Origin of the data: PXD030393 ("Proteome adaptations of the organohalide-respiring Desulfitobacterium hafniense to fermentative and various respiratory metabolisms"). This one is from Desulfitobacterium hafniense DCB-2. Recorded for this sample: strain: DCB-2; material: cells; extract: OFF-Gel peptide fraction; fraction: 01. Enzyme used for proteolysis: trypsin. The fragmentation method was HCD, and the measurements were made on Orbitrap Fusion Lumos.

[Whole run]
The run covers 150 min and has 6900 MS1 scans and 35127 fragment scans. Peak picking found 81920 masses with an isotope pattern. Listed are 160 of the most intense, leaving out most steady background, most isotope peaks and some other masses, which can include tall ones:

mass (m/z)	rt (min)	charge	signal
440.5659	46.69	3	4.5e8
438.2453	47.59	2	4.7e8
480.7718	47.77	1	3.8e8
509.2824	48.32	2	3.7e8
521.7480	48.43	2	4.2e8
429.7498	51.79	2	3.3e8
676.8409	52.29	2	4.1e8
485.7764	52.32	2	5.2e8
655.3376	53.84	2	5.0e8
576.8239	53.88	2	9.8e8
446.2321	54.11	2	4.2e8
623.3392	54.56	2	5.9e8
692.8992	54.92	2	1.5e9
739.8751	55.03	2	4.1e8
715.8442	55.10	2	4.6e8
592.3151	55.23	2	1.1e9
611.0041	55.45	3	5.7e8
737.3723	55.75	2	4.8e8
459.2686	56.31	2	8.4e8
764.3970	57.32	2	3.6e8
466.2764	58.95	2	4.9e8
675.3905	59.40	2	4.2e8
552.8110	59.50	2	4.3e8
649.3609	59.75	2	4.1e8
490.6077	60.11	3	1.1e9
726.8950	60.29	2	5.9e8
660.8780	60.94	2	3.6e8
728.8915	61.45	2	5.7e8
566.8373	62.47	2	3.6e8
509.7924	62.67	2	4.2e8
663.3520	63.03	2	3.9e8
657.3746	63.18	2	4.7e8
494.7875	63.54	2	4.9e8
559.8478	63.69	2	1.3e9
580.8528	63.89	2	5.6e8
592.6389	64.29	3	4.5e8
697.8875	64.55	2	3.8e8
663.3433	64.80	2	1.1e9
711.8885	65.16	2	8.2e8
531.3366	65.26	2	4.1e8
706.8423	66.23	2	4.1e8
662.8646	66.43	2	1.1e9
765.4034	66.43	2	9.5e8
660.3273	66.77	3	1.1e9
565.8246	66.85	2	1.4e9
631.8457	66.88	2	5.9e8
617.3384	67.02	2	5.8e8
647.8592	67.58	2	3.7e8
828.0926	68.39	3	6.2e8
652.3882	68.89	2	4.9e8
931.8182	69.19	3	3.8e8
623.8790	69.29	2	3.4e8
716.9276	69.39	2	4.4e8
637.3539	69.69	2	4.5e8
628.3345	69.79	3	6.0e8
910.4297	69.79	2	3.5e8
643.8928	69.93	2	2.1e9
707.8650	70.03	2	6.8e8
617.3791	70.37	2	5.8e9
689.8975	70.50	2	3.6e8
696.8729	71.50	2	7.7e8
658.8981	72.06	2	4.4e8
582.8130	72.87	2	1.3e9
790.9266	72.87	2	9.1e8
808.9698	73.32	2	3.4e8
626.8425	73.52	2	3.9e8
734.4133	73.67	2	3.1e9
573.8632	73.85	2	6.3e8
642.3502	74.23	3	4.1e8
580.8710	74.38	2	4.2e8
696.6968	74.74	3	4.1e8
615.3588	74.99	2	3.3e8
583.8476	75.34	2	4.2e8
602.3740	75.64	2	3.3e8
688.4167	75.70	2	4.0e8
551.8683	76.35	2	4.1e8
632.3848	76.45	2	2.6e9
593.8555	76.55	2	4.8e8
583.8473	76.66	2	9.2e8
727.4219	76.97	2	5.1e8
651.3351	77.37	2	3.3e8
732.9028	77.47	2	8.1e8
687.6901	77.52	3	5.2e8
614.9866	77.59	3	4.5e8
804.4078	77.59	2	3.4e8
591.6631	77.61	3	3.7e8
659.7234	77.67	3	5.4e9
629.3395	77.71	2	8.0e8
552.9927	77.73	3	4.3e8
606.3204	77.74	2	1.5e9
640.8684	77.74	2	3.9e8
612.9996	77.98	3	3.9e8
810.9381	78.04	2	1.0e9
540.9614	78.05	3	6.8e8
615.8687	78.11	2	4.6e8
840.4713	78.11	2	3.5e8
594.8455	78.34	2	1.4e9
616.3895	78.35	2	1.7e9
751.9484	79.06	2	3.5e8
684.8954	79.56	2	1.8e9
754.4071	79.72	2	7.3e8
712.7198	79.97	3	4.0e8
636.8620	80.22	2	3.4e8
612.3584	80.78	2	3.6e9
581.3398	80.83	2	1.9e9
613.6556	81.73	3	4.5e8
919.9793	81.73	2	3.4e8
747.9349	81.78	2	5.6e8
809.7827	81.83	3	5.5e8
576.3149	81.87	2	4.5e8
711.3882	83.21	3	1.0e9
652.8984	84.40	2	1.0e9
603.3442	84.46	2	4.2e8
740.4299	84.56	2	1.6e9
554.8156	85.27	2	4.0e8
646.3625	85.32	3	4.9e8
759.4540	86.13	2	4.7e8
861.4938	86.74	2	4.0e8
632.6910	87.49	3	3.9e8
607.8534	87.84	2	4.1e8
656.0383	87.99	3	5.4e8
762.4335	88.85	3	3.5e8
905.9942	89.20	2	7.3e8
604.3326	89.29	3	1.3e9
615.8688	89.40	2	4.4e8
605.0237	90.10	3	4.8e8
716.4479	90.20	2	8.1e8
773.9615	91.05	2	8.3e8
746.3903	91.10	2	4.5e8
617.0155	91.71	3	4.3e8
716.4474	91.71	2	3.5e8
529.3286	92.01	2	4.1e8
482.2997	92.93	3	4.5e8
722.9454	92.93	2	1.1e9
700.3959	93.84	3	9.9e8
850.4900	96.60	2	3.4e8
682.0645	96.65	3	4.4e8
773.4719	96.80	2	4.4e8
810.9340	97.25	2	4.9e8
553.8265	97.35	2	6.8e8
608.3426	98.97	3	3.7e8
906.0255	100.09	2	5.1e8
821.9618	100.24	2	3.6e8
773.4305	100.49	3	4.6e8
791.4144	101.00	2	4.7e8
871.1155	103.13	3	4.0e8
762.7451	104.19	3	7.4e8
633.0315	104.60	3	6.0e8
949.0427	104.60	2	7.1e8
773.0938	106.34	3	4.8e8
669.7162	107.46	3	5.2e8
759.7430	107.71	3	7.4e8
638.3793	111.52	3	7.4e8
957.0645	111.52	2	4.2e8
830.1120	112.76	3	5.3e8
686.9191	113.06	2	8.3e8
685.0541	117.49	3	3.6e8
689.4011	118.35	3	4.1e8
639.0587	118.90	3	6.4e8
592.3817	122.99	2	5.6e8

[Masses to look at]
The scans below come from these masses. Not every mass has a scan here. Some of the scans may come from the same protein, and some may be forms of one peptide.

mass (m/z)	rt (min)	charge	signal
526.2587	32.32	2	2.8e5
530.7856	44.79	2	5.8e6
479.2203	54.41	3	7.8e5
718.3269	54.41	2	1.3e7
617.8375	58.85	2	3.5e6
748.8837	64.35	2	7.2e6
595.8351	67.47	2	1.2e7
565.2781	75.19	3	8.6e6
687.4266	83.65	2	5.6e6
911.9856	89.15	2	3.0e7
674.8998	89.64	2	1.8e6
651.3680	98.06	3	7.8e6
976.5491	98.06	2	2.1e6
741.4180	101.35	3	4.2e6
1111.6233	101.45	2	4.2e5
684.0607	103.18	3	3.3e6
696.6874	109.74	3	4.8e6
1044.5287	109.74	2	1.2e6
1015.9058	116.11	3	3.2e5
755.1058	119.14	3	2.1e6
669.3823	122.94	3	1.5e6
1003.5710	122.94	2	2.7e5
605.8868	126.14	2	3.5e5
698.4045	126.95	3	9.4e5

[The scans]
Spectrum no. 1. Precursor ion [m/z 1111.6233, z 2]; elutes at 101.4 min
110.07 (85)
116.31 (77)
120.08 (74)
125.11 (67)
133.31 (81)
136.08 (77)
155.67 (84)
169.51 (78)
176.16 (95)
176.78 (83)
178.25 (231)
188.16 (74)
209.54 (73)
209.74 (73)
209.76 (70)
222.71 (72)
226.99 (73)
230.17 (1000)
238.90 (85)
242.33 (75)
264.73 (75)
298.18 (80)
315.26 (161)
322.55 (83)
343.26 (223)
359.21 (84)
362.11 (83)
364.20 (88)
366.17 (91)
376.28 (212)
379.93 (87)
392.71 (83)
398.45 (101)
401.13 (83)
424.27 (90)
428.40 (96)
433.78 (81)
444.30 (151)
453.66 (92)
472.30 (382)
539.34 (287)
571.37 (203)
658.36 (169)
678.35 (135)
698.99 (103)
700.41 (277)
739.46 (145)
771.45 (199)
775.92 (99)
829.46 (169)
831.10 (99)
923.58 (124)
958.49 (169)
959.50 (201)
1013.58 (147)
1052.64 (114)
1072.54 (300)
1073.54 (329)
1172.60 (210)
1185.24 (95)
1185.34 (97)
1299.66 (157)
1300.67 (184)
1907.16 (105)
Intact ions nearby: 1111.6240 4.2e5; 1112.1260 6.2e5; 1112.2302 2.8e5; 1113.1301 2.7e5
Suggested sequence: [+229.1629]-LEVEEENVQAISLYK[+229.1629] (prob. 0.99)
Protein: GCN5-related N-acetyltransferase (Dhaf_3246, B8G1L2)
Annotated peaks: 136.08 -> imm Y, 230.17 -> cleaved tag, 315.26 -> a1, 343.26 -> b1, 376.28 -> y1, 444.30 -> a2, 472.30 -> b2, 539.34 -> y2, 571.37 -> b3, 700.41 -> b4, 739.46 -> y4, 829.46 -> b5, 923.58 -> y6, 958.49 -> b6, 959.50 -> b6 13C, 1072.54 -> b7, 1073.54 -> b7 13C, 1299.66 -> b9, 1300.67 -> b9 13C

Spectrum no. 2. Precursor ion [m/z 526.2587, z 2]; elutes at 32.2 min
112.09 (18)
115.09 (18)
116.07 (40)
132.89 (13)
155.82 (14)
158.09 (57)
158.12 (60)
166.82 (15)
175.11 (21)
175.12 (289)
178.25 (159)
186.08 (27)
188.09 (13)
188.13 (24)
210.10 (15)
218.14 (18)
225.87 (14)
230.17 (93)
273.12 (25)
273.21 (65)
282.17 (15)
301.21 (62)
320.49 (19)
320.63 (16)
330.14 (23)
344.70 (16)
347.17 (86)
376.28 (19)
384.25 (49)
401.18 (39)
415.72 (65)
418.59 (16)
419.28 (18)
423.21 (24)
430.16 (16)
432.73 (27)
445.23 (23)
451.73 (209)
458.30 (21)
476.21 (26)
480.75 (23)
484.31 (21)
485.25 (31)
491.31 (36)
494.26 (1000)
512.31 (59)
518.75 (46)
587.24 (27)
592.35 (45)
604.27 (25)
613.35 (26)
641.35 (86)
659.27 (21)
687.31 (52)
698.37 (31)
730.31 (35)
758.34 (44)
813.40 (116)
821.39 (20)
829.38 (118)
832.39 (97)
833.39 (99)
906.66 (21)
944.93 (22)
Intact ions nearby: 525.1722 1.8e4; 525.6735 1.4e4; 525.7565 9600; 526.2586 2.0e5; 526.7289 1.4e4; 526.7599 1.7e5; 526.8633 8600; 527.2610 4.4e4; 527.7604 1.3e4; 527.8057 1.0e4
Suggested sequence: [+229.1629]-AM[+15.9949]QEGDR (prob. 0.90)
Protein: GCN5-related N-acetyltransferase (Dhaf_3246, B8G1L2)
Annotated peaks: 112.09 -> imm R-NH3, 158.09 -> y1-NH3, 175.12 -> y1, 230.17 -> cleaved tag, 273.12 -> y2-NH3, 273.21 -> a1, 301.21 -> b1, 330.14 -> y3-NH3, 347.17 -> y3, 384.25 -> b2-CH4SO, 476.21 -> y4, 494.26 -> precursor-CH4SO++, 512.31 -> b3-CH4SO, 587.24 -> y5-NH3, 604.27 -> y5, 641.35 -> b4-CH4SO, 687.31 -> y6-CH4SO, 698.37 -> b5-CH4SO, 813.40 -> b6-CH4SO

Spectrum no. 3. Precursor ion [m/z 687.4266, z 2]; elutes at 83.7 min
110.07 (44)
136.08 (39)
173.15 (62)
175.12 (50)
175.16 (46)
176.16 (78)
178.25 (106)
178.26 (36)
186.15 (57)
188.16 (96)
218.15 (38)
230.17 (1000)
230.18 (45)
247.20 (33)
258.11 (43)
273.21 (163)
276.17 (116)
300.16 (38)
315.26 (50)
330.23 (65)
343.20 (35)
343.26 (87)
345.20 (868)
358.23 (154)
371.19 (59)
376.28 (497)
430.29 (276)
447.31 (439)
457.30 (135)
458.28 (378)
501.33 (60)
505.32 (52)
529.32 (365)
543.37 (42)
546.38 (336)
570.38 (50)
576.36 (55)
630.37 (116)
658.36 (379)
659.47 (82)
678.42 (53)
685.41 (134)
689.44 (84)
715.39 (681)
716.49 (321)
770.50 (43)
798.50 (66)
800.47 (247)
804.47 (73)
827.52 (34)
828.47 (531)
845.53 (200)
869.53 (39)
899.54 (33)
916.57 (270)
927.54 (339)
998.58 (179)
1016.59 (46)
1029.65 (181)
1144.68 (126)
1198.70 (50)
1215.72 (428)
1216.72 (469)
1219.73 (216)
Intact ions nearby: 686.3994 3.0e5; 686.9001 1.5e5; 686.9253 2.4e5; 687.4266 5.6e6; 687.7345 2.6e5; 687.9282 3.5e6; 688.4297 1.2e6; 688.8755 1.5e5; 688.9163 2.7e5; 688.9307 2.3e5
Suggested sequence: [+229.1629]-QVIDLAEK[+229.1629] (prob. 0.90)
Protein: Peptidase M42 family protein (Dhaf_2767, B8FX72)
Annotated peaks: 230.17 -> cleaved tag, 330.23 -> a1, 358.23 -> b1, 376.28 -> y1, 457.30 -> b2, 505.32 -> y2, 570.38 -> b3, 576.36 -> y3, 678.42 -> precursor-H2O++, 685.41 -> b4, 689.44 -> y4, 770.50 -> a5, 798.50 -> b5, 804.47 -> y5, 869.53 -> b6, 899.54 -> y6-H2O, 998.58 -> b7

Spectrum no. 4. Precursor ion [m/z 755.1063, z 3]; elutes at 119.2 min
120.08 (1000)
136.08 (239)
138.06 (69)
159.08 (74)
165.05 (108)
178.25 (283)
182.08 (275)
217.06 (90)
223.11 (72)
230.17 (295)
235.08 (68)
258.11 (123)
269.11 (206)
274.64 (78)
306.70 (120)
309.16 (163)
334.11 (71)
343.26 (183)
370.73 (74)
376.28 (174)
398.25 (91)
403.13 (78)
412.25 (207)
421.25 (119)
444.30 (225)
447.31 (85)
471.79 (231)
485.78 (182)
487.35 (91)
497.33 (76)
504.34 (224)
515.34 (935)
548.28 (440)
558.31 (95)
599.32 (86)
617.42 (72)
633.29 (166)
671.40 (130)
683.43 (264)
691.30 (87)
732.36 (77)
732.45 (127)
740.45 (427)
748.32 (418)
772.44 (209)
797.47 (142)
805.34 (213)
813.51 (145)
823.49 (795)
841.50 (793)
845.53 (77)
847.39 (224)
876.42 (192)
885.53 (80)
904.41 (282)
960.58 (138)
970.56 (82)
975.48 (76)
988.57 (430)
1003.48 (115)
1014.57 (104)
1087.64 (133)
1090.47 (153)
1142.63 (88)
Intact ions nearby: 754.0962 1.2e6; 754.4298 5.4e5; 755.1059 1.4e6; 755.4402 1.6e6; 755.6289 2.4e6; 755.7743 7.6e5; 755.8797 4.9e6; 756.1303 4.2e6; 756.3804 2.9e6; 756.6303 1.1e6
Suggested sequence: [+229.1629]-EQALTIEQLYIDIGAK[+229.1629] (prob. 0.90)
Protein: Peptidase M42 family protein (Dhaf_2767, B8FX72)
Annotated peaks: 136.08 -> imm Y, 230.17 -> cleaved tag, 376.28 -> y1, 447.31 -> y2, 504.34 -> y3, 558.31 -> b3, 617.42 -> y4, 671.40 -> b4, 732.45 -> y5, 772.44 -> b5, 845.53 -> y6, 885.53 -> b6, 1014.57 -> b7, 1142.63 -> b8

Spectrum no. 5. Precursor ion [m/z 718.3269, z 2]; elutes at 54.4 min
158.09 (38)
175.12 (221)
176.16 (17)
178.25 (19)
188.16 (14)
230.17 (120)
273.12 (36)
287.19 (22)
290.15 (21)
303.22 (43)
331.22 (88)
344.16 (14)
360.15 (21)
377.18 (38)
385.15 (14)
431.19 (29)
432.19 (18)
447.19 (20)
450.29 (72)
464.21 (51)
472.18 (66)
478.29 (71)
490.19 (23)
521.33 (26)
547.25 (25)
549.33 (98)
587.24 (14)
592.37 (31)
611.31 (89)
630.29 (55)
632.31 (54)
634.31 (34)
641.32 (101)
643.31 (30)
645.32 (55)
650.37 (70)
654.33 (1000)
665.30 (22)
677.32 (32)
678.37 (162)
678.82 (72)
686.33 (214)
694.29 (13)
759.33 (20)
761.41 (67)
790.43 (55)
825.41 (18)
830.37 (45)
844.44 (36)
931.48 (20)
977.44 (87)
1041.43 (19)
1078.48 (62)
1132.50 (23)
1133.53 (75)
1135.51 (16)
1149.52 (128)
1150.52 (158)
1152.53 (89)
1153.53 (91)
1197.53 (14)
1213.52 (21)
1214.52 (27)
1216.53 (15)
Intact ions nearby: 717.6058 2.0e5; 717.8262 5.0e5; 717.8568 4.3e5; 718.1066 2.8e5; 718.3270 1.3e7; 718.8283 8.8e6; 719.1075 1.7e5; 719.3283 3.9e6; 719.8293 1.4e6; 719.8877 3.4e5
Suggested sequence: [+229.1629]-TFAEM[+15.9949]M[+15.9949]SSDR (prob. 0.99)
Protein: GCN5-related N-acetyltransferase (Dhaf_3246, B8G1L2)
Annotated peaks: 158.09 -> y1-NH3, 175.12 -> y1, 230.17 -> cleaved tag, 273.12 -> y2-NH3, 290.15 -> y2, 303.22 -> a1, 331.22 -> b1, 360.15 -> y3-NH3, 377.18 -> y3, 447.19 -> y4-NH3, 450.29 -> a2, 464.21 -> y4, 478.29 -> b2, 521.33 -> a3, 547.25 -> y5-CH4SO, 549.33 -> b3, 650.37 -> a4, 678.37 -> b4, 686.33 -> precursor-CH4SO++, 694.29 -> y6-CH4SO, 761.41 -> b5-CH4SO, 825.41 -> b5, 1041.43 -> y9-CH4SO, 1197.53 -> b9-CH4SO

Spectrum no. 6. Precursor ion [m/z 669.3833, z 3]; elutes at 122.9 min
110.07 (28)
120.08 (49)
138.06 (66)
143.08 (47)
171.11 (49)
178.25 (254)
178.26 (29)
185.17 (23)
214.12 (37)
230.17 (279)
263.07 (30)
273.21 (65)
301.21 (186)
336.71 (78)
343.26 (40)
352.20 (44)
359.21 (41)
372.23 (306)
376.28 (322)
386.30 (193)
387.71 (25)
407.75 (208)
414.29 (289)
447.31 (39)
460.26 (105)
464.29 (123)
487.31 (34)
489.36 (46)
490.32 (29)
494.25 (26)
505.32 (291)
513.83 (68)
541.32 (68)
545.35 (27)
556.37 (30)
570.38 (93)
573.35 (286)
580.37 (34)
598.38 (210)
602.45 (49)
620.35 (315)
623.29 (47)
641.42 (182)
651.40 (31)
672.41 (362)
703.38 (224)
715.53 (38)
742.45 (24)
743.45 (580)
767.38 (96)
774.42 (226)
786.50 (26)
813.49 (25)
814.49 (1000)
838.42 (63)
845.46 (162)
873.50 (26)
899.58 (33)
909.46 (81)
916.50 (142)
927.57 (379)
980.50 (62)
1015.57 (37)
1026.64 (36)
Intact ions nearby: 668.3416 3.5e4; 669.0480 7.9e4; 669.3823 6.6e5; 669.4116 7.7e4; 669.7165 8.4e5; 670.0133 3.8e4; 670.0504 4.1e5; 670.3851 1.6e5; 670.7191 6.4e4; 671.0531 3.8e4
Suggested sequence: [+229.1629]-ETIVAALVAAAM[+15.9949]DEK[+229.1629] (prob. 0.99)
Protein: Sigma54 specific transcriptional regulator, Fis family (Dhaf_1361, B8G299)
Annotated peaks: 143.08 -> internal-AA, 171.11 -> internal-VA, 214.12 -> internal-AAA, 230.17 -> cleaved tag, 263.07 -> internal-M[+15.9949]D, 359.21 -> b1, 376.28 -> y1, 460.26 -> b2, 487.31 -> y2-H2O, 505.32 -> y2, 545.35 -> a3, 573.35 -> b3, 620.35 -> y3, 672.41 -> b4, 703.38 -> y4-CH4SO, 743.45 -> b5, 767.38 -> y4, 774.42 -> y5-CH4SO, 786.50 -> a6, 814.49 -> b6, 838.42 -> y5, 845.46 -> y6-CH4SO, 899.58 -> a7, 909.46 -> y6, 916.50 -> y7-CH4SO, 927.57 -> b7, 980.50 -> y7, 1015.57 -> y8-CH4SO, 1026.64 -> b8

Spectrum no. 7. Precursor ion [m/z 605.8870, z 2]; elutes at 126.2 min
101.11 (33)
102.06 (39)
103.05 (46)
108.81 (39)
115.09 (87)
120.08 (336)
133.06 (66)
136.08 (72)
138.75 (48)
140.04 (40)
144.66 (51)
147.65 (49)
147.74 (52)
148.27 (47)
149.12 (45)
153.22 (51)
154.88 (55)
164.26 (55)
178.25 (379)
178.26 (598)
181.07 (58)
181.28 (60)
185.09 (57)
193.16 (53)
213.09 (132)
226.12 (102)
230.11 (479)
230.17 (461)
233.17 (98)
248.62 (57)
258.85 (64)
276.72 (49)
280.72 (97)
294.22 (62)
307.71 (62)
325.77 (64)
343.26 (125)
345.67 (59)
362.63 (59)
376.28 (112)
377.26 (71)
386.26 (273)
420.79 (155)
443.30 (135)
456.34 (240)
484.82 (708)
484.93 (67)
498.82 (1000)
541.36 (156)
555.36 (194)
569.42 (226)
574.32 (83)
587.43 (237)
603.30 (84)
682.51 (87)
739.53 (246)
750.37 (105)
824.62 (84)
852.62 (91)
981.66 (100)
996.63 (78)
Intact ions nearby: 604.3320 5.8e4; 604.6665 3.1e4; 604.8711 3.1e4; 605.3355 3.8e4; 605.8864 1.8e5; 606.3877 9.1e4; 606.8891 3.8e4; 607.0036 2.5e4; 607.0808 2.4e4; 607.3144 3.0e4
Suggested sequence: [+229.1629]-LLLLGLEPN (prob. 0.99)
Protein: Sigma54 specific transcriptional regulator, Fis family (Dhaf_1361, B8G299)
Annotated peaks: 102.06 -> imm E, 133.06 -> y1, 213.09 -> y2-NH3, 230.11 -> y2, 230.17 -> cleaved tag, 343.26 -> b1, 456.34 -> b2, 569.42 -> b3, 682.51 -> b4, 739.53 -> b5, 824.62 -> a6, 852.62 -> b6, 981.66 -> b7

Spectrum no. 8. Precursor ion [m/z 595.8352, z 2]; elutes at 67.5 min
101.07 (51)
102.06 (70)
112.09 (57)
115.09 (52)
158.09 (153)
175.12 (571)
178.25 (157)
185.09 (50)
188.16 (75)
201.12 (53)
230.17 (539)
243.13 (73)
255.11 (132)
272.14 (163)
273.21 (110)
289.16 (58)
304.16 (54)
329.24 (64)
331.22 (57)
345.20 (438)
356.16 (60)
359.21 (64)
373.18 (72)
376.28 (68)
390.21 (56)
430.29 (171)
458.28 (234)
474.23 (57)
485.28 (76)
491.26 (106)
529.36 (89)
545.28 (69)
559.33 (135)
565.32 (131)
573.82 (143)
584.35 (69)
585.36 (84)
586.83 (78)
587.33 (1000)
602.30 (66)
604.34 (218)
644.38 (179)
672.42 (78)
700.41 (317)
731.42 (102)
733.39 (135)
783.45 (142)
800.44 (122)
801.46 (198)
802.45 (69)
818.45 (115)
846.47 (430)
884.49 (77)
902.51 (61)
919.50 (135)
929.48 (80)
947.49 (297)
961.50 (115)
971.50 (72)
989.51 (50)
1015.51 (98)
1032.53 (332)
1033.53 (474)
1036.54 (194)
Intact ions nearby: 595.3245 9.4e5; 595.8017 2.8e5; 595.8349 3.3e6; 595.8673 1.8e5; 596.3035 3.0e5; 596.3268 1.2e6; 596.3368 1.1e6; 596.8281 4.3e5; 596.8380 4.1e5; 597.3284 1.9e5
Suggested sequence: [+229.1629]-DIEITTNR (prob. 0.99)
Protein: Transcriptional regulator, AbiEi antitoxin, Type IV TA system (Dhaf_4655, B8FXQ1)
Annotated peaks: 102.06 -> imm E, 112.09 -> imm R-NH3, 158.09 -> y1-NH3, 175.12 -> y1, 230.17 -> cleaved tag, 243.13 -> internal-IE, 272.14 -> y2-NH3, 289.16 -> y2, 345.20 -> b1, 373.18 -> y3-NH3, 390.21 -> y3, 430.29 -> a2, 458.28 -> b2, 474.23 -> y4-NH3, 491.26 -> y4, 559.33 -> a3, 586.83 -> precursor-H2O++, 587.33 -> b3, 604.34 -> y5, 672.42 -> a4, 700.41 -> b4, 733.39 -> y6, 783.45 -> b5-H2O, 801.46 -> b5, 846.47 -> y7, 884.49 -> b6-H2O, 902.51 -> b6

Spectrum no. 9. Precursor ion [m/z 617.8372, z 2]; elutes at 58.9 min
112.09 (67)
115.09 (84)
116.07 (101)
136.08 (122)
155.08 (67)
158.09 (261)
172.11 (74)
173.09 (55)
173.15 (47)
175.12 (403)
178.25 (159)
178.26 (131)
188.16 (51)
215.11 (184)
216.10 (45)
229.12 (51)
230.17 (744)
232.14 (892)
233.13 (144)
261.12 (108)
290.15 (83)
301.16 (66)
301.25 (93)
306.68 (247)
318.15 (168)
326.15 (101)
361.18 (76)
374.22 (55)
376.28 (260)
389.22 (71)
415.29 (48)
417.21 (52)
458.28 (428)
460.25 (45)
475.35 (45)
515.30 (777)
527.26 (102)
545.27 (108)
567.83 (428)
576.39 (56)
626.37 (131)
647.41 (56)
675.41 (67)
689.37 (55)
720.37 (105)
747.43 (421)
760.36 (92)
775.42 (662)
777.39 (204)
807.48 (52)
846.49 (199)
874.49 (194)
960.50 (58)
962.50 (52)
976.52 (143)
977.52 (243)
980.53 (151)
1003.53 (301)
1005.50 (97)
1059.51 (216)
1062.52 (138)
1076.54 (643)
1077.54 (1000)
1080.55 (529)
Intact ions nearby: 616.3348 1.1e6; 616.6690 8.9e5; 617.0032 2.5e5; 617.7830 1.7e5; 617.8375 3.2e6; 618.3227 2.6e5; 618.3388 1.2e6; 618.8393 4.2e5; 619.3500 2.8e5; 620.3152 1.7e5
Suggested sequence: [+229.1629]-K[+100.0160]GPYVEGR (prob. 0.90)
Protein: Small ribosomal subunit protein uS19 (rpsS, B8G1X0)
Annotated peaks: 112.09 -> imm R-NH3, 136.08 -> imm Y, 158.09 -> y1-NH3, 175.12 -> y1, 215.11 -> y2-NH3, 230.17 -> cleaved tag, 232.14 -> y2, 318.15 -> internal-GPY, 361.18 -> y3, 417.21 -> internal-GPYV, 458.28 -> b1, 460.25 -> y4, 515.30 -> b2, 720.37 -> y6, 747.43 -> a4, 760.36 -> y7-NH3, 775.42 -> b4, 777.39 -> y7, 846.49 -> a5, 874.49 -> b5, 1003.53 -> b6

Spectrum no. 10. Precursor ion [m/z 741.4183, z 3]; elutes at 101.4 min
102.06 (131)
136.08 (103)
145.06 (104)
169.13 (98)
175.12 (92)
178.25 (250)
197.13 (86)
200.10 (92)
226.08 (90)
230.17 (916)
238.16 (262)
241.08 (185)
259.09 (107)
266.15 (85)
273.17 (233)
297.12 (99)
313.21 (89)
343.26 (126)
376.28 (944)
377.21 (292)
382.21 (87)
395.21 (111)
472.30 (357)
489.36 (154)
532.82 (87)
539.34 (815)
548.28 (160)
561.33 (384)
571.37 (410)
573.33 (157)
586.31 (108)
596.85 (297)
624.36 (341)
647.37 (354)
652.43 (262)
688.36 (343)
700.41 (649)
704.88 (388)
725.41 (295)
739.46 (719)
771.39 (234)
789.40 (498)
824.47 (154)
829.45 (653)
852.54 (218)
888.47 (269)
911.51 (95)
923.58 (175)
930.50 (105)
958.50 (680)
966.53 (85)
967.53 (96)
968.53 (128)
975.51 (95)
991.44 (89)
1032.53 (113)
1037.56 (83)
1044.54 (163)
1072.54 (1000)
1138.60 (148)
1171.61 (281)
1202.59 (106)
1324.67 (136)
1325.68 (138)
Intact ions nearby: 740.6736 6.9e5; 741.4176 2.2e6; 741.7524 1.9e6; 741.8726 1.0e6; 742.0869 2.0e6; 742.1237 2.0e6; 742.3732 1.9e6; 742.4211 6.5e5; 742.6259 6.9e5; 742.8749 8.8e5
The same neutral mass as scan 1, at another charge and at about the same time. The peaks in common include that scan's b4, b5, b6, b7, y1, y2, y4 and y6.
Suggested sequence: [+229.1629]-LEVEEENVQAISLYK[+229.1629] (prob. 0.99)
Protein: GCN5-related N-acetyltransferase (Dhaf_3246, B8G1L2)
Annotated peaks: 102.06 -> imm E, 136.08 -> imm Y, 200.10 -> internal-QA, 230.17 -> cleaved tag, 241.08 -> internal-EE-H2O, 259.09 -> internal-EE, 343.26 -> b1, 376.28 -> y1, 472.30 -> b2, 539.34 -> y2, 571.37 -> b3, 652.43 -> y3, 700.41 -> b4, 739.46 -> y4, 829.45 -> b5, 852.54 -> y5, 923.58 -> y6, 930.50 -> a6, 958.50 -> b6, 1044.54 -> a7, 1072.54 -> b7, 1171.61 -> b8

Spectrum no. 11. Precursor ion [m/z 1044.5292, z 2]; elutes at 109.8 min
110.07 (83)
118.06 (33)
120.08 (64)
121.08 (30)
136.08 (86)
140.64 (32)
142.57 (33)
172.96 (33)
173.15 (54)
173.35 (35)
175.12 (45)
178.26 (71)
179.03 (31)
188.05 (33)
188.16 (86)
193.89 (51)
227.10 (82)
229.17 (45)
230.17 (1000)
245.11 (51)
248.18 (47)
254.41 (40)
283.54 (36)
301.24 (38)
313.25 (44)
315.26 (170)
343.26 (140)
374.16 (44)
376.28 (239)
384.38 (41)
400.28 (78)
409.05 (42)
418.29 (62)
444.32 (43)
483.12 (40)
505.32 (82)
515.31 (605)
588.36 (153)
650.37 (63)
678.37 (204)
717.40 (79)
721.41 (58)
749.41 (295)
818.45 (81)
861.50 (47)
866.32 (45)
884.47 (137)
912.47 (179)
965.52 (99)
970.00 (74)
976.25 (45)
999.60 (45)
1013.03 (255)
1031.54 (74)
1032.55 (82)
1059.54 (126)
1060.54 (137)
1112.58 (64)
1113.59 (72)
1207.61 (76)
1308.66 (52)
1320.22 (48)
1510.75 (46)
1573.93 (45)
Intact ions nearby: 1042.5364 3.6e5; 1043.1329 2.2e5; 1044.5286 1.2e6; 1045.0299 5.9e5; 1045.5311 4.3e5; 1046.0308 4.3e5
Suggested sequence: [+229.1629]-IGDYAYFFTEM[+15.9949]EK[+229.1629] (prob. 0.99)
Protein: Peptidase M42 family protein (Dhaf_2767, B8FX72)
Annotated peaks: 120.08 -> imm F, 136.08 -> imm Y, 230.17 -> cleaved tag, 315.26 -> a1, 343.26 -> b1, 376.28 -> y1, 400.28 -> b2, 505.32 -> y2, 515.31 -> b3, 588.36 -> y3-CH4SO, 650.37 -> a4, 678.37 -> b4, 717.40 -> y4-CH4SO, 749.41 -> b5, 818.45 -> y5-CH4SO, 884.47 -> a6, 912.47 -> b6, 965.52 -> y6-CH4SO, 1031.54 -> a7, 1032.55 -> a7 13C, 1059.54 -> b7, 1060.54 -> b7 13C, 1112.58 -> y7-CH4SO, 1113.59 -> y7-CH4SO 13C

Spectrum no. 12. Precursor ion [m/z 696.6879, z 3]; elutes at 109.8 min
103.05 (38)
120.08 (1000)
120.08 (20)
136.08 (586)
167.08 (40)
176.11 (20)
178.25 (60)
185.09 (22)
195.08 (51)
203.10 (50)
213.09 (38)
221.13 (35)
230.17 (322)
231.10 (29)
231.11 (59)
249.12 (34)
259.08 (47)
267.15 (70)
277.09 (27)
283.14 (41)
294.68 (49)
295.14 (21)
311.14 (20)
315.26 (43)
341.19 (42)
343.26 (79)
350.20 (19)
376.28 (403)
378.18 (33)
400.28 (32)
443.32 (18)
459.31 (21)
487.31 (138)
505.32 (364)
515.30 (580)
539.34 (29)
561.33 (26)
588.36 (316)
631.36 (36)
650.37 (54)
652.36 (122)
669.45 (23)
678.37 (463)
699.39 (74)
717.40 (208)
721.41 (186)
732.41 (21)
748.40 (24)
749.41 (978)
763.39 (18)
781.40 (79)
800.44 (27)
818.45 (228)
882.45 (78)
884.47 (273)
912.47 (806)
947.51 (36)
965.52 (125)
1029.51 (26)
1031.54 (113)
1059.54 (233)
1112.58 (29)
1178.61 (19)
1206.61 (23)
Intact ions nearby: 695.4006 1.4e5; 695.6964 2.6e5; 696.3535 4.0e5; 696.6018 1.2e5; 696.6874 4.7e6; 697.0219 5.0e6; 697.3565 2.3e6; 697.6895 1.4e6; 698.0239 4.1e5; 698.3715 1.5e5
Same neutral mass as scan 11, in a different charge state and at about the same time. The peaks in common include scan 11's b2, b3, b4, b5, b6, b7, y1 and y2.
Suggested sequence: [+229.1629]-IGDYAYFFTEM[+15.9949]EK[+229.1629] (prob. 0.99)
Protein: Peptidase M42 family protein (Dhaf_2767, B8FX72)
Annotated peaks: 120.08 -> imm F, 136.08 -> imm Y, 203.10 -> internal-TE-CO, 213.09 -> internal-TE-H2O, 221.13 -> internal-FT-CO, 230.17 -> cleaved tag, 231.10 -> internal-TE, 231.11 -> internal-FT-H2O, 249.12 -> internal-FT, 259.08 -> internal-EM[+15.9949]-H2O, 267.15 -> internal-FF-CO, 277.09 -> internal-EM[+15.9949], 283.14 -> internal-YF-CO, 295.14 -> internal-FF, 311.14 -> internal-YF, 315.26 -> a1, 343.26 -> b1, 376.28 -> y1, 400.28 -> b2, 487.31 -> a3, 505.32 -> y2, 515.30 -> b3, 588.36 -> y3-CH4SO, 650.37 -> a4, 652.36 -> y3, 678.37 -> b4, 717.40 -> y4-CH4SO, 721.41 -> a5, 749.41 -> b5, 763.39 -> y4-H2O, 781.40 -> y4, 818.45 -> y5-CH4SO, 882.45 -> y5, 884.47 -> a6, 912.47 -> b6, 965.52 -> y6-CH4SO, 1029.51 -> y6, 1031.54 -> a7, 1059.54 -> b7, 1112.58 -> y7-CH4SO, 1178.61 -> a8, 1206.61 -> b8

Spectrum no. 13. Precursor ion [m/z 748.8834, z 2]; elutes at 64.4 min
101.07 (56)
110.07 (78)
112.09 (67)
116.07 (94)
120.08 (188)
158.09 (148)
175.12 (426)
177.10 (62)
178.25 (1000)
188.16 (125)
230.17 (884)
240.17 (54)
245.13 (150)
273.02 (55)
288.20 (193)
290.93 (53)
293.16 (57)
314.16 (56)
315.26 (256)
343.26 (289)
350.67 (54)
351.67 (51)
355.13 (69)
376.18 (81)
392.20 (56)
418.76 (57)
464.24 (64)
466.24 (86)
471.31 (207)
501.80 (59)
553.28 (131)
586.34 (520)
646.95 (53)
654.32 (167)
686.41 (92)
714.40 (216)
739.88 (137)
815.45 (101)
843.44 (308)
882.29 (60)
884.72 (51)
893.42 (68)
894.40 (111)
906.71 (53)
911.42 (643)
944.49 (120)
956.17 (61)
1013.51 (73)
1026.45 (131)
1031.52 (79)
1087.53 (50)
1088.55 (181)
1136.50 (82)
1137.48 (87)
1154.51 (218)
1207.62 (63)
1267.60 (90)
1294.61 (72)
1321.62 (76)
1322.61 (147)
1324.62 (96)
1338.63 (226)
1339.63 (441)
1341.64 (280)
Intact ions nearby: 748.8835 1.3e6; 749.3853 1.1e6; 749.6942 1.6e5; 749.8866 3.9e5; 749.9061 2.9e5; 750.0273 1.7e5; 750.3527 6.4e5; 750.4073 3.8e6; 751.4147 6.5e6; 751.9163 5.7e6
Suggested sequence: [+229.1629]-LQDQETSGFSR (prob. 0.99)
Protein: Sigma54 specific transcriptional regulator, Fis family (Dhaf_1361, B8G299)
Annotated peaks: 101.07 -> imm Q, 112.09 -> imm R-NH3, 120.08 -> imm F, 158.09 -> y1-NH3, 175.12 -> y1, 230.17 -> cleaved tag, 245.13 -> y2-NH3, 315.26 -> a1, 343.26 -> b1, 392.20 -> y3-NH3, 466.24 -> y4, 471.31 -> b2, 553.28 -> y5, 586.34 -> b3, 654.32 -> y6, 686.41 -> a4, 714.40 -> b4, 739.88 -> precursor-H2O++, 815.45 -> a5, 843.44 -> b5, 893.42 -> y8-H2O, 894.40 -> y8-NH3, 911.42 -> y8, 944.49 -> b6, 1013.51 -> b7-H2O, 1026.45 -> y9, 1031.52 -> b7, 1088.55 -> b8, 1136.50 -> y10-H2O, 1137.48 -> y10-NH3, 1154.51 -> y10

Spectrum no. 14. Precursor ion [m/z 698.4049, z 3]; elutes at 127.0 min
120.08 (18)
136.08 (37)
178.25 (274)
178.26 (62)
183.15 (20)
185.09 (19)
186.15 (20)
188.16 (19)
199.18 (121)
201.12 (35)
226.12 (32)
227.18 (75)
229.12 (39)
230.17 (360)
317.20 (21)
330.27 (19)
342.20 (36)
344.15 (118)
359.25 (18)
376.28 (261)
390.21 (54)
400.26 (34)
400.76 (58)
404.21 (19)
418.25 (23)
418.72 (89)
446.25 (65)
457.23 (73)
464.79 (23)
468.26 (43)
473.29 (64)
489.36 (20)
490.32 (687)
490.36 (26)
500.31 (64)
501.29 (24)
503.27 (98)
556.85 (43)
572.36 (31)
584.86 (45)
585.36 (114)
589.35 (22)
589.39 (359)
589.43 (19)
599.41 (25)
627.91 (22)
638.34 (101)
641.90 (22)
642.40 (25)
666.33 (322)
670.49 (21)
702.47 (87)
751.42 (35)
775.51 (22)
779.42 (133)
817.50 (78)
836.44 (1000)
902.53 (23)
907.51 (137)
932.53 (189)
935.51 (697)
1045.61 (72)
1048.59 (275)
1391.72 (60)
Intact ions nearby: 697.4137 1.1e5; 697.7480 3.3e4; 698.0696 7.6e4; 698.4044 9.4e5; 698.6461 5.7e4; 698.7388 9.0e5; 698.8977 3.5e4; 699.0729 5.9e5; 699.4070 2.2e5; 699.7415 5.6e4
Suggested sequence: [+229.1629]-SEGYLGVLIDDLVNK[+229.1629] (prob. 0.99)
Protein: tRNA uridine 5-carboxymethylaminomethyl modification enzyme MnmG (mnmG, B8G0L2)
Annotated peaks: 136.08 -> imm Y, 199.18 -> internal-LI-CO, 201.12 -> internal-ID-CO, 227.18 -> internal-LI, 229.12 -> internal-ID, 230.17 -> cleaved tag, 317.20 -> b1, 342.20 -> internal-LID, 344.15 -> internal-IDD, 359.25 -> y1-NH3, 376.28 -> y1, 418.25 -> a2, 446.25 -> b2, 457.23 -> internal-LIDD, 473.29 -> y2-NH3, 490.32 -> y2, 503.27 -> b3, 572.36 -> y3-NH3, 589.39 -> y3, 638.34 -> a4, 666.33 -> b4, 702.47 -> y4, 751.42 -> a5, 779.42 -> b5, 817.50 -> y5, 836.44 -> b6, 907.51 -> a7, 932.53 -> y6, 935.51 -> b7, 1045.61 -> y7, 1048.59 -> b8, 1391.72 -> b11

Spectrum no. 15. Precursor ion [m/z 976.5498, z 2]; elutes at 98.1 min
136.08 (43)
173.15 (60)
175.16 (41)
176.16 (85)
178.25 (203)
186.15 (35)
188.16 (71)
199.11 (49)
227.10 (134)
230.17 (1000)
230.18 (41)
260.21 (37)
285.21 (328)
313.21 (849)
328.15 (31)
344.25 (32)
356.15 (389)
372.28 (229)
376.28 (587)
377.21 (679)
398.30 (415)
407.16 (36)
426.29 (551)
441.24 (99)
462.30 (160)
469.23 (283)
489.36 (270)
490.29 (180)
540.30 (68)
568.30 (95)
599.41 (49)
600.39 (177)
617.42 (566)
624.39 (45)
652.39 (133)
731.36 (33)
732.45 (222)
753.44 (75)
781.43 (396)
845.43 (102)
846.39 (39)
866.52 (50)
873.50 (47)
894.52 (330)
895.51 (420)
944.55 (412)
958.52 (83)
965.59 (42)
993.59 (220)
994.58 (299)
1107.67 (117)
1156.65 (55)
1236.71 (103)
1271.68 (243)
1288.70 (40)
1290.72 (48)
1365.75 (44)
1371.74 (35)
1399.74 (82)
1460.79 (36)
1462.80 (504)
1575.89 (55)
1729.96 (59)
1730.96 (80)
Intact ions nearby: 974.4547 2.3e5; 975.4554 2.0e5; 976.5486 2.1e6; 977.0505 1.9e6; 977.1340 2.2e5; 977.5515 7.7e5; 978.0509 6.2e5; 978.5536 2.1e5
Suggested sequence: [+229.1629]-M[+15.9949]IPEEIVYDQIK[+229.1629] (prob. 0.99)
Protein: tRNA uridine 5-carboxymethylaminomethyl modification enzyme MnmG (mnmG, B8G0L2)
Annotated peaks: 136.08 -> imm Y, 230.17 -> cleaved tag, 356.15 -> internal-PEE, 376.28 -> y1, 377.21 -> b1, 407.16 -> internal-YDQ, 426.29 -> b2-CH4SO, 462.30 -> a2, 469.23 -> internal-IPEE, 489.36 -> y2, 490.29 -> b2, 568.30 -> internal-PEEIV, 599.41 -> y3-H2O, 600.39 -> y3-NH3, 617.42 -> y3, 652.39 -> b4-CH4SO, 731.36 -> internal-PEEIVY, 732.45 -> y4, 781.43 -> b5-CH4SO, 845.43 -> b5, 894.52 -> b6-CH4SO, 895.51 -> y5, 944.55 -> precursor-CH4SO++, 958.52 -> b6, 993.59 -> b7-CH4SO, 994.58 -> y6, 1107.67 -> y7, 1156.65 -> b8-CH4SO, 1236.71 -> y8, 1271.68 -> b9-CH4SO, 1365.75 -> y9, 1399.74 -> b10-CH4SO, 1462.80 -> y10, 1575.89 -> y11

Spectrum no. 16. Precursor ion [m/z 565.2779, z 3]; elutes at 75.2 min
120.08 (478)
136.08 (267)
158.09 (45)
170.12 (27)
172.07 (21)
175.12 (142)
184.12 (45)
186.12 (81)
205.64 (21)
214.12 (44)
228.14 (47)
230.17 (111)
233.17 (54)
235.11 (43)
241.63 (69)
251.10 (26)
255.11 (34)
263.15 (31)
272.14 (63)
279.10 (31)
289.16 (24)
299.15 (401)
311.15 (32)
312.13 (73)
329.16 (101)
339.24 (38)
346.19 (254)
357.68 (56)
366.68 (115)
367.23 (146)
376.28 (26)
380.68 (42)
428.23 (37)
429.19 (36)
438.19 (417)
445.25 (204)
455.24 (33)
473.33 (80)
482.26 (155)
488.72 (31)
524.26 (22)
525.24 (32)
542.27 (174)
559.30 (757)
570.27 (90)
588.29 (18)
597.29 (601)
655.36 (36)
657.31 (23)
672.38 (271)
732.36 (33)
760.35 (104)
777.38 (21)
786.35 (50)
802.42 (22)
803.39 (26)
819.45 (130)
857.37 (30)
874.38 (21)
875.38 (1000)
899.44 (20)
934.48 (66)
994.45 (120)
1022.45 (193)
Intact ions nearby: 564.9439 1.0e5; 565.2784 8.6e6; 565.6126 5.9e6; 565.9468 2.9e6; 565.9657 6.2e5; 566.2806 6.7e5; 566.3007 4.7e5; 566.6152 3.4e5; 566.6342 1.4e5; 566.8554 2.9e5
Suggested sequence: [+229.1629]-HDDYDFINVGNR (prob. 0.99)
Protein: Uncharacterized protein (Dhaf_4653, B8FXP9)
Annotated peaks: 120.08 -> imm F, 136.08 -> imm Y, 158.09 -> y1-NH3, 172.07 -> internal-GN, 175.12 -> y1, 184.12 -> b1++, 186.12 -> internal-NV-CO, 214.12 -> internal-NV, 228.14 -> internal-IN, 230.17 -> cleaved tag, 241.63 -> b2++, 251.10 -> internal-DY-CO, 272.14 -> y2-NH3, 279.10 -> internal-DY, 289.16 -> y2, 299.15 -> b3++, 329.16 -> y3-NH3, 339.24 -> a1, 346.19 -> y3, 367.23 -> b1, 380.68 -> b4++, 428.23 -> y4-NH3, 429.19 -> b5-H2O++, 438.19 -> b5++, 445.25 -> y4, 482.26 -> b2, 542.27 -> y5-NH3, 559.30 -> y5, 597.29 -> b3, 655.36 -> y6-NH3, 672.38 -> y6, 732.36 -> a4, 760.35 -> b4, 802.42 -> y7-NH3, 819.45 -> y7, 857.37 -> b5-H2O, 875.38 -> b5, 934.48 -> y8, 994.45 -> a6, 1022.45 -> b6

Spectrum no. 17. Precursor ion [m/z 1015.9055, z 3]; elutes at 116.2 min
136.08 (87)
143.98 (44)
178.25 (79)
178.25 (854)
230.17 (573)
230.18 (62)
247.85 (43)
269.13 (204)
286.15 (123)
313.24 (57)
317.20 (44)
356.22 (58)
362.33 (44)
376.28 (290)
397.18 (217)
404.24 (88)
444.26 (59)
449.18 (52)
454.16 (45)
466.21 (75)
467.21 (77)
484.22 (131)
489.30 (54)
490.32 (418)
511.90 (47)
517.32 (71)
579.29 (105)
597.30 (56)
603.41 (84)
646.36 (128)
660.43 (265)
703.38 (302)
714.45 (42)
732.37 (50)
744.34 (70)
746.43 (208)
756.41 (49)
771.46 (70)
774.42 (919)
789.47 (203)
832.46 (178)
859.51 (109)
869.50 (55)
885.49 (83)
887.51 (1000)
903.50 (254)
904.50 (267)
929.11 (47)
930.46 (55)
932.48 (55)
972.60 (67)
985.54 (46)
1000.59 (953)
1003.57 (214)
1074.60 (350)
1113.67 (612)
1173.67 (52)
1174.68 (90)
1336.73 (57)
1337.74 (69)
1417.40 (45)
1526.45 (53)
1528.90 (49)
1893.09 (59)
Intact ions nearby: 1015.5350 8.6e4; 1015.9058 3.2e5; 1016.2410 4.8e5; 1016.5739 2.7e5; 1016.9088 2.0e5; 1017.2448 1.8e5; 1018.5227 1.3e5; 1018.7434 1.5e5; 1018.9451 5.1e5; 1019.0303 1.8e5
Suggested sequence: [+229.1629]-SSIEGAIIIPGNQSLYVAVDEGINK[+229.1629] (prob. 0.99)
Protein: Uncharacterized protein (Dhaf_4653, B8FXP9)
Annotated peaks: 136.08 -> imm Y, 230.17 -> cleaved tag, 269.13 -> internal-PGN, 317.20 -> b1, 376.28 -> y1, 397.18 -> internal-PGNQ, 404.24 -> b2, 484.22 -> internal-PGNQS, 490.32 -> y2, 517.32 -> b3, 597.30 -> internal-PGNQSL, 603.41 -> y3, 646.36 -> b4, 660.43 -> y4, 703.38 -> b5, 746.43 -> a6, 756.41 -> b6-H2O, 771.46 -> y5-H2O, 774.42 -> b6, 789.47 -> y5, 859.51 -> a7, 869.50 -> b7-H2O, 887.51 -> b7, 904.50 -> y6, 972.60 -> a8, 1000.59 -> b8, 1003.57 -> y7, 1074.60 -> y8, 1113.67 -> b9, 1173.67 -> y9, 1336.73 -> y10, 1337.74 -> y10 13C

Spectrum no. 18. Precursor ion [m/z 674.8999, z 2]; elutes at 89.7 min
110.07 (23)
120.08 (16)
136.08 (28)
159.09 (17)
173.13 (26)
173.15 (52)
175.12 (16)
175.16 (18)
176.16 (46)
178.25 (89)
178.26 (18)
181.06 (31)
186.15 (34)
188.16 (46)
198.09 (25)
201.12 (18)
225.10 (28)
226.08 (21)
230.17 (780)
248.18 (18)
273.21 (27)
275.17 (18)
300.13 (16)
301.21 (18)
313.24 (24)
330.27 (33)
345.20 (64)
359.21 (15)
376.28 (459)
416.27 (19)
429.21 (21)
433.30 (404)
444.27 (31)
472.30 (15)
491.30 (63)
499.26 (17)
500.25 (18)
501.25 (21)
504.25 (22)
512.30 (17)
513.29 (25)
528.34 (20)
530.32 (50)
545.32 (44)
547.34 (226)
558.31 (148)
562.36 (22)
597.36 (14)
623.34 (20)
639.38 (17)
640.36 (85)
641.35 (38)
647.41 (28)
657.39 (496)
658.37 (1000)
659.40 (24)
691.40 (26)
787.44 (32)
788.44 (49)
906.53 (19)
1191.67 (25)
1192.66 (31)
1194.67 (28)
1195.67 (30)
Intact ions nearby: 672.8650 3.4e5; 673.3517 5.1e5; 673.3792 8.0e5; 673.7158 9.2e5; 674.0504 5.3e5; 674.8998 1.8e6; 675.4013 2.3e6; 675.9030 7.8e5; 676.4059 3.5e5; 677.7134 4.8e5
Suggested sequence: [+229.1629]-DVTIEWK[+229.1629] (prob. 0.90)
Protein: Uncharacterized protein (Dhaf_2612, B8FVC9)
Annotated peaks: 159.09 -> imm W, 230.17 -> cleaved tag, 345.20 -> b1, 376.28 -> y1, 416.27 -> a2, 444.27 -> b2, 545.32 -> b3, 562.36 -> y2, 691.40 -> y3, 787.44 -> b5

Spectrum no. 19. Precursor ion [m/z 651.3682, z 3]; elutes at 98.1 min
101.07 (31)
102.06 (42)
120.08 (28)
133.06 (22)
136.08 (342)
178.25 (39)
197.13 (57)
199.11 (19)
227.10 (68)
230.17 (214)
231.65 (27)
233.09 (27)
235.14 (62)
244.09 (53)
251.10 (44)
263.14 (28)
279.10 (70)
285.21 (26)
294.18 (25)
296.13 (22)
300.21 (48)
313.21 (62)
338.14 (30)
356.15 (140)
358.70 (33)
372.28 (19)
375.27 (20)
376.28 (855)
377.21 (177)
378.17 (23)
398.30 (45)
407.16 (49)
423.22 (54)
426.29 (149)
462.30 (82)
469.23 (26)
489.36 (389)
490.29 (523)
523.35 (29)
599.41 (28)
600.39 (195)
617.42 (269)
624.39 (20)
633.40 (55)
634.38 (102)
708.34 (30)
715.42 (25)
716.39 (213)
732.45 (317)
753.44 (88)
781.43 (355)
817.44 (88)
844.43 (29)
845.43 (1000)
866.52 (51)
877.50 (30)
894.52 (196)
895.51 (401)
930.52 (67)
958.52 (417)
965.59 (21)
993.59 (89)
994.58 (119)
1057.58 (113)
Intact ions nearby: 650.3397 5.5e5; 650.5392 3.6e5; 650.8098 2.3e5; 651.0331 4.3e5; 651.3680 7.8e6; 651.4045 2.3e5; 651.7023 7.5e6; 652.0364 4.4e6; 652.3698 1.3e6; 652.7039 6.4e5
Same neutral mass as scan 15, at another charge and at about the same time. Recurring here: scan 15's b5, b6, y1, y2, y3, y4, y5 and y6.
Suggested sequence: [+229.1629]-M[+15.9949]IPEEIVYDQIK[+229.1629] (prob. 0.99)
Protein: tRNA uridine 5-carboxymethylaminomethyl modification enzyme MnmG (mnmG, B8G0L2)
Annotated peaks: 101.07 -> imm Q, 102.06 -> imm E, 136.08 -> imm Y, 199.11 -> internal-PE-CO, 227.10 -> internal-PE, 230.17 -> cleaved tag, 235.14 -> internal-VY-CO, 244.09 -> internal-DQ, 251.10 -> internal-YD-CO, 263.14 -> internal-VY, 279.10 -> internal-YD, 338.14 -> internal-PEE-H2O, 356.15 -> internal-PEE, 376.28 -> y1, 377.21 -> b1, 378.17 -> internal-VYD, 407.16 -> internal-YDQ, 426.29 -> b2-CH4SO, 462.30 -> a2, 469.23 -> internal-IPEE, 489.36 -> y2, 490.29 -> b2, 523.35 -> b3-CH4SO, 599.41 -> y3-H2O, 600.39 -> y3-NH3, 617.42 -> y3, 715.42 -> y4-NH3, 716.39 -> b4, 732.45 -> y4, 781.43 -> b5-CH4SO, 817.44 -> a5, 845.43 -> b5, 877.50 -> y5-H2O, 894.52 -> b6-CH4SO, 895.51 -> y5, 930.52 -> a6, 958.52 -> b6, 993.59 -> b7-CH4SO, 994.58 -> y6, 1057.58 -> b7

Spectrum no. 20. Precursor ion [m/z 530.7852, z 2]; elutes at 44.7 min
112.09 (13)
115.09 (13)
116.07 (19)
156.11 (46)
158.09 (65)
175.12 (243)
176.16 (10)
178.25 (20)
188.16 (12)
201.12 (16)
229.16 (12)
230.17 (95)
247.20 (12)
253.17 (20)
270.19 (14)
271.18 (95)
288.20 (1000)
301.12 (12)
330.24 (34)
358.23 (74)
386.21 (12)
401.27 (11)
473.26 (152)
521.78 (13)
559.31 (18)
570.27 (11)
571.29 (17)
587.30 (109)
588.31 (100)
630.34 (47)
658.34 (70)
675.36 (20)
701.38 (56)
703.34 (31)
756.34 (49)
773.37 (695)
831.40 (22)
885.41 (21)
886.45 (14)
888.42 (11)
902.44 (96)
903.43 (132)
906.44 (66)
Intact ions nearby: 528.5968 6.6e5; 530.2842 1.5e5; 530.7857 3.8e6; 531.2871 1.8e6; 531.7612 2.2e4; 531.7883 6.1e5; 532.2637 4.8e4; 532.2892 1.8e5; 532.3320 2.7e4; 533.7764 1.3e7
Suggested sequence: [+229.1629]-QDNADLR (prob. 0.99)
Protein: tRNA uridine 5-carboxymethylaminomethyl modification enzyme MnmG (mnmG, B8G0L2)
Annotated peaks: 112.09 -> imm R-NH3, 158.09 -> y1-NH3, 175.12 -> y1, 230.17 -> cleaved tag, 270.19 -> y2-H2O, 271.18 -> y2-NH3, 288.20 -> y2, 301.12 -> internal-DNA, 330.24 -> a1, 358.23 -> b1, 386.21 -> y3-NH3, 473.26 -> b2, 521.78 -> precursor-H2O++, 559.31 -> a3, 570.27 -> b3-NH3, 571.29 -> y5-NH3, 587.30 -> b3, 588.31 -> y5, 630.34 -> a4, 658.34 -> b4, 703.34 -> y6, 756.34 -> b5-NH3, 773.37 -> b5, 886.45 -> b6

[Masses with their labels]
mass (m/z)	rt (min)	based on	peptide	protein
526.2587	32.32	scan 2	[+229.1629]-AM[+15.9949]QEGDR	GCN5-related N-acetyltransferase (B8G1L2)
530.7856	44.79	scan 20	[+229.1629]-QDNADLR	mnmG
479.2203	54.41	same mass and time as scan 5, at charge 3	[+229.1629]-TFAEM[+15.9949]M[+15.9949]SSDR	GCN5-related N-acetyltransferase (B8G1L2)
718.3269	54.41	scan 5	[+229.1629]-TFAEM[+15.9949]M[+15.9949]SSDR	GCN5-related N-acetyltransferase (B8G1L2)
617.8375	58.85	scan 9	[+229.1629]-K[+100.0160]GPYVEGR	rpsS
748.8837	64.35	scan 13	[+229.1629]-LQDQETSGFSR	Sigma54 specific transcriptional regulator, Fis family (B8G299)
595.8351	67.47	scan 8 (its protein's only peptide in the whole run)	[+229.1629]-DIEITTNR	Transcriptional regulator, AbiEi antitoxin, Type IV TA system (B8FXQ1) (rests on one peptide)
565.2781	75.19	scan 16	[+229.1629]-HDDYDFINVGNR	Uncharacterized protein (B8FXP9)
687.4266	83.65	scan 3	[+229.1629]-QVIDLAEK[+229.1629]	Peptidase M42 family protein (B8FX72)
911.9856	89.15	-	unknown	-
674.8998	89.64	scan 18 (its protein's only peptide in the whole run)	[+229.1629]-DVTIEWK[+229.1629]	Uncharacterized protein (B8FVC9) (rests on one peptide)
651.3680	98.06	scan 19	[+229.1629]-M[+15.9949]IPEEIVYDQIK[+229.1629]	mnmG
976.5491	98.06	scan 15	[+229.1629]-M[+15.9949]IPEEIVYDQIK[+229.1629]	mnmG
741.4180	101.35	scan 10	[+229.1629]-LEVEEENVQAISLYK[+229.1629]	GCN5-related N-acetyltransferase (B8G1L2)
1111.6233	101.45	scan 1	[+229.1629]-LEVEEENVQAISLYK[+229.1629]	GCN5-related N-acetyltransferase (B8G1L2)
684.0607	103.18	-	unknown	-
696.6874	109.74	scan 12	[+229.1629]-IGDYAYFFTEM[+15.9949]EK[+229.1629]	Peptidase M42 family protein (B8FX72)
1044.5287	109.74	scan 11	[+229.1629]-IGDYAYFFTEM[+15.9949]EK[+229.1629]	Peptidase M42 family protein (B8FX72)
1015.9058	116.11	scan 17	[+229.1629]-SSIEGAIIIPGNQSLYVAVDEGINK[+229.1629]	Uncharacterized protein (B8FXP9)
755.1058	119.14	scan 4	[+229.1629]-EQALTIEQLYIDIGAK[+229.1629]	Peptidase M42 family protein (B8FX72)
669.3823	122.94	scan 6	[+229.1629]-ETIVAALVAAAM[+15.9949]DEK[+229.1629]	Sigma54 specific transcriptional regulator, Fis family (B8G299)
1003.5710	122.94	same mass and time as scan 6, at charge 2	[+229.1629]-ETIVAALVAAAM[+15.9949]DEK[+229.1629]	Sigma54 specific transcriptional regulator, Fis family (B8G299)
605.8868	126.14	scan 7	[+229.1629]-LLLLGLEPN	Sigma54 specific transcriptional regulator, Fis family (B8G299)
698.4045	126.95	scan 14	[+229.1629]-SEGYLGVLIDDLVNK[+229.1629]	mnmG

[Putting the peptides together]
- Scans 1, 2, 5 and 10: 3 peptides of GCN5-related N-acetyltransferase (Dhaf_3246, B8G1L2). These scans cover residues 4-10, 38-47 and 116-130 of its 147 residues.
- Scans 3, 4, 11 and 12: 3 peptides of Peptidase M42 family protein (Dhaf_2767, B8FX72). These scans cover residues 118-133, 144-156 and 260-267 of its 339 residues.
- Scans 6, 7 and 13: 3 peptides of Sigma54 specific transcriptional regulator, Fis family (Dhaf_1361, B8G299). These scans cover residues 79-87, 374-388 and 437-447 of its 744 residues.
- Scans 14, 15, 19 and 20: 3 peptides of tRNA uridine 5-carboxymethylaminomethyl modification enzyme MnmG (mnmG, B8G0L2). These scans cover residues 412-426, 447-453 and 575-586 of its 637 residues.
- Scans 16 and 17: 2 peptides of Uncharacterized protein (Dhaf_4653, B8FXP9). These scans cover residues 147-158 and 163-187 of its 212 residues.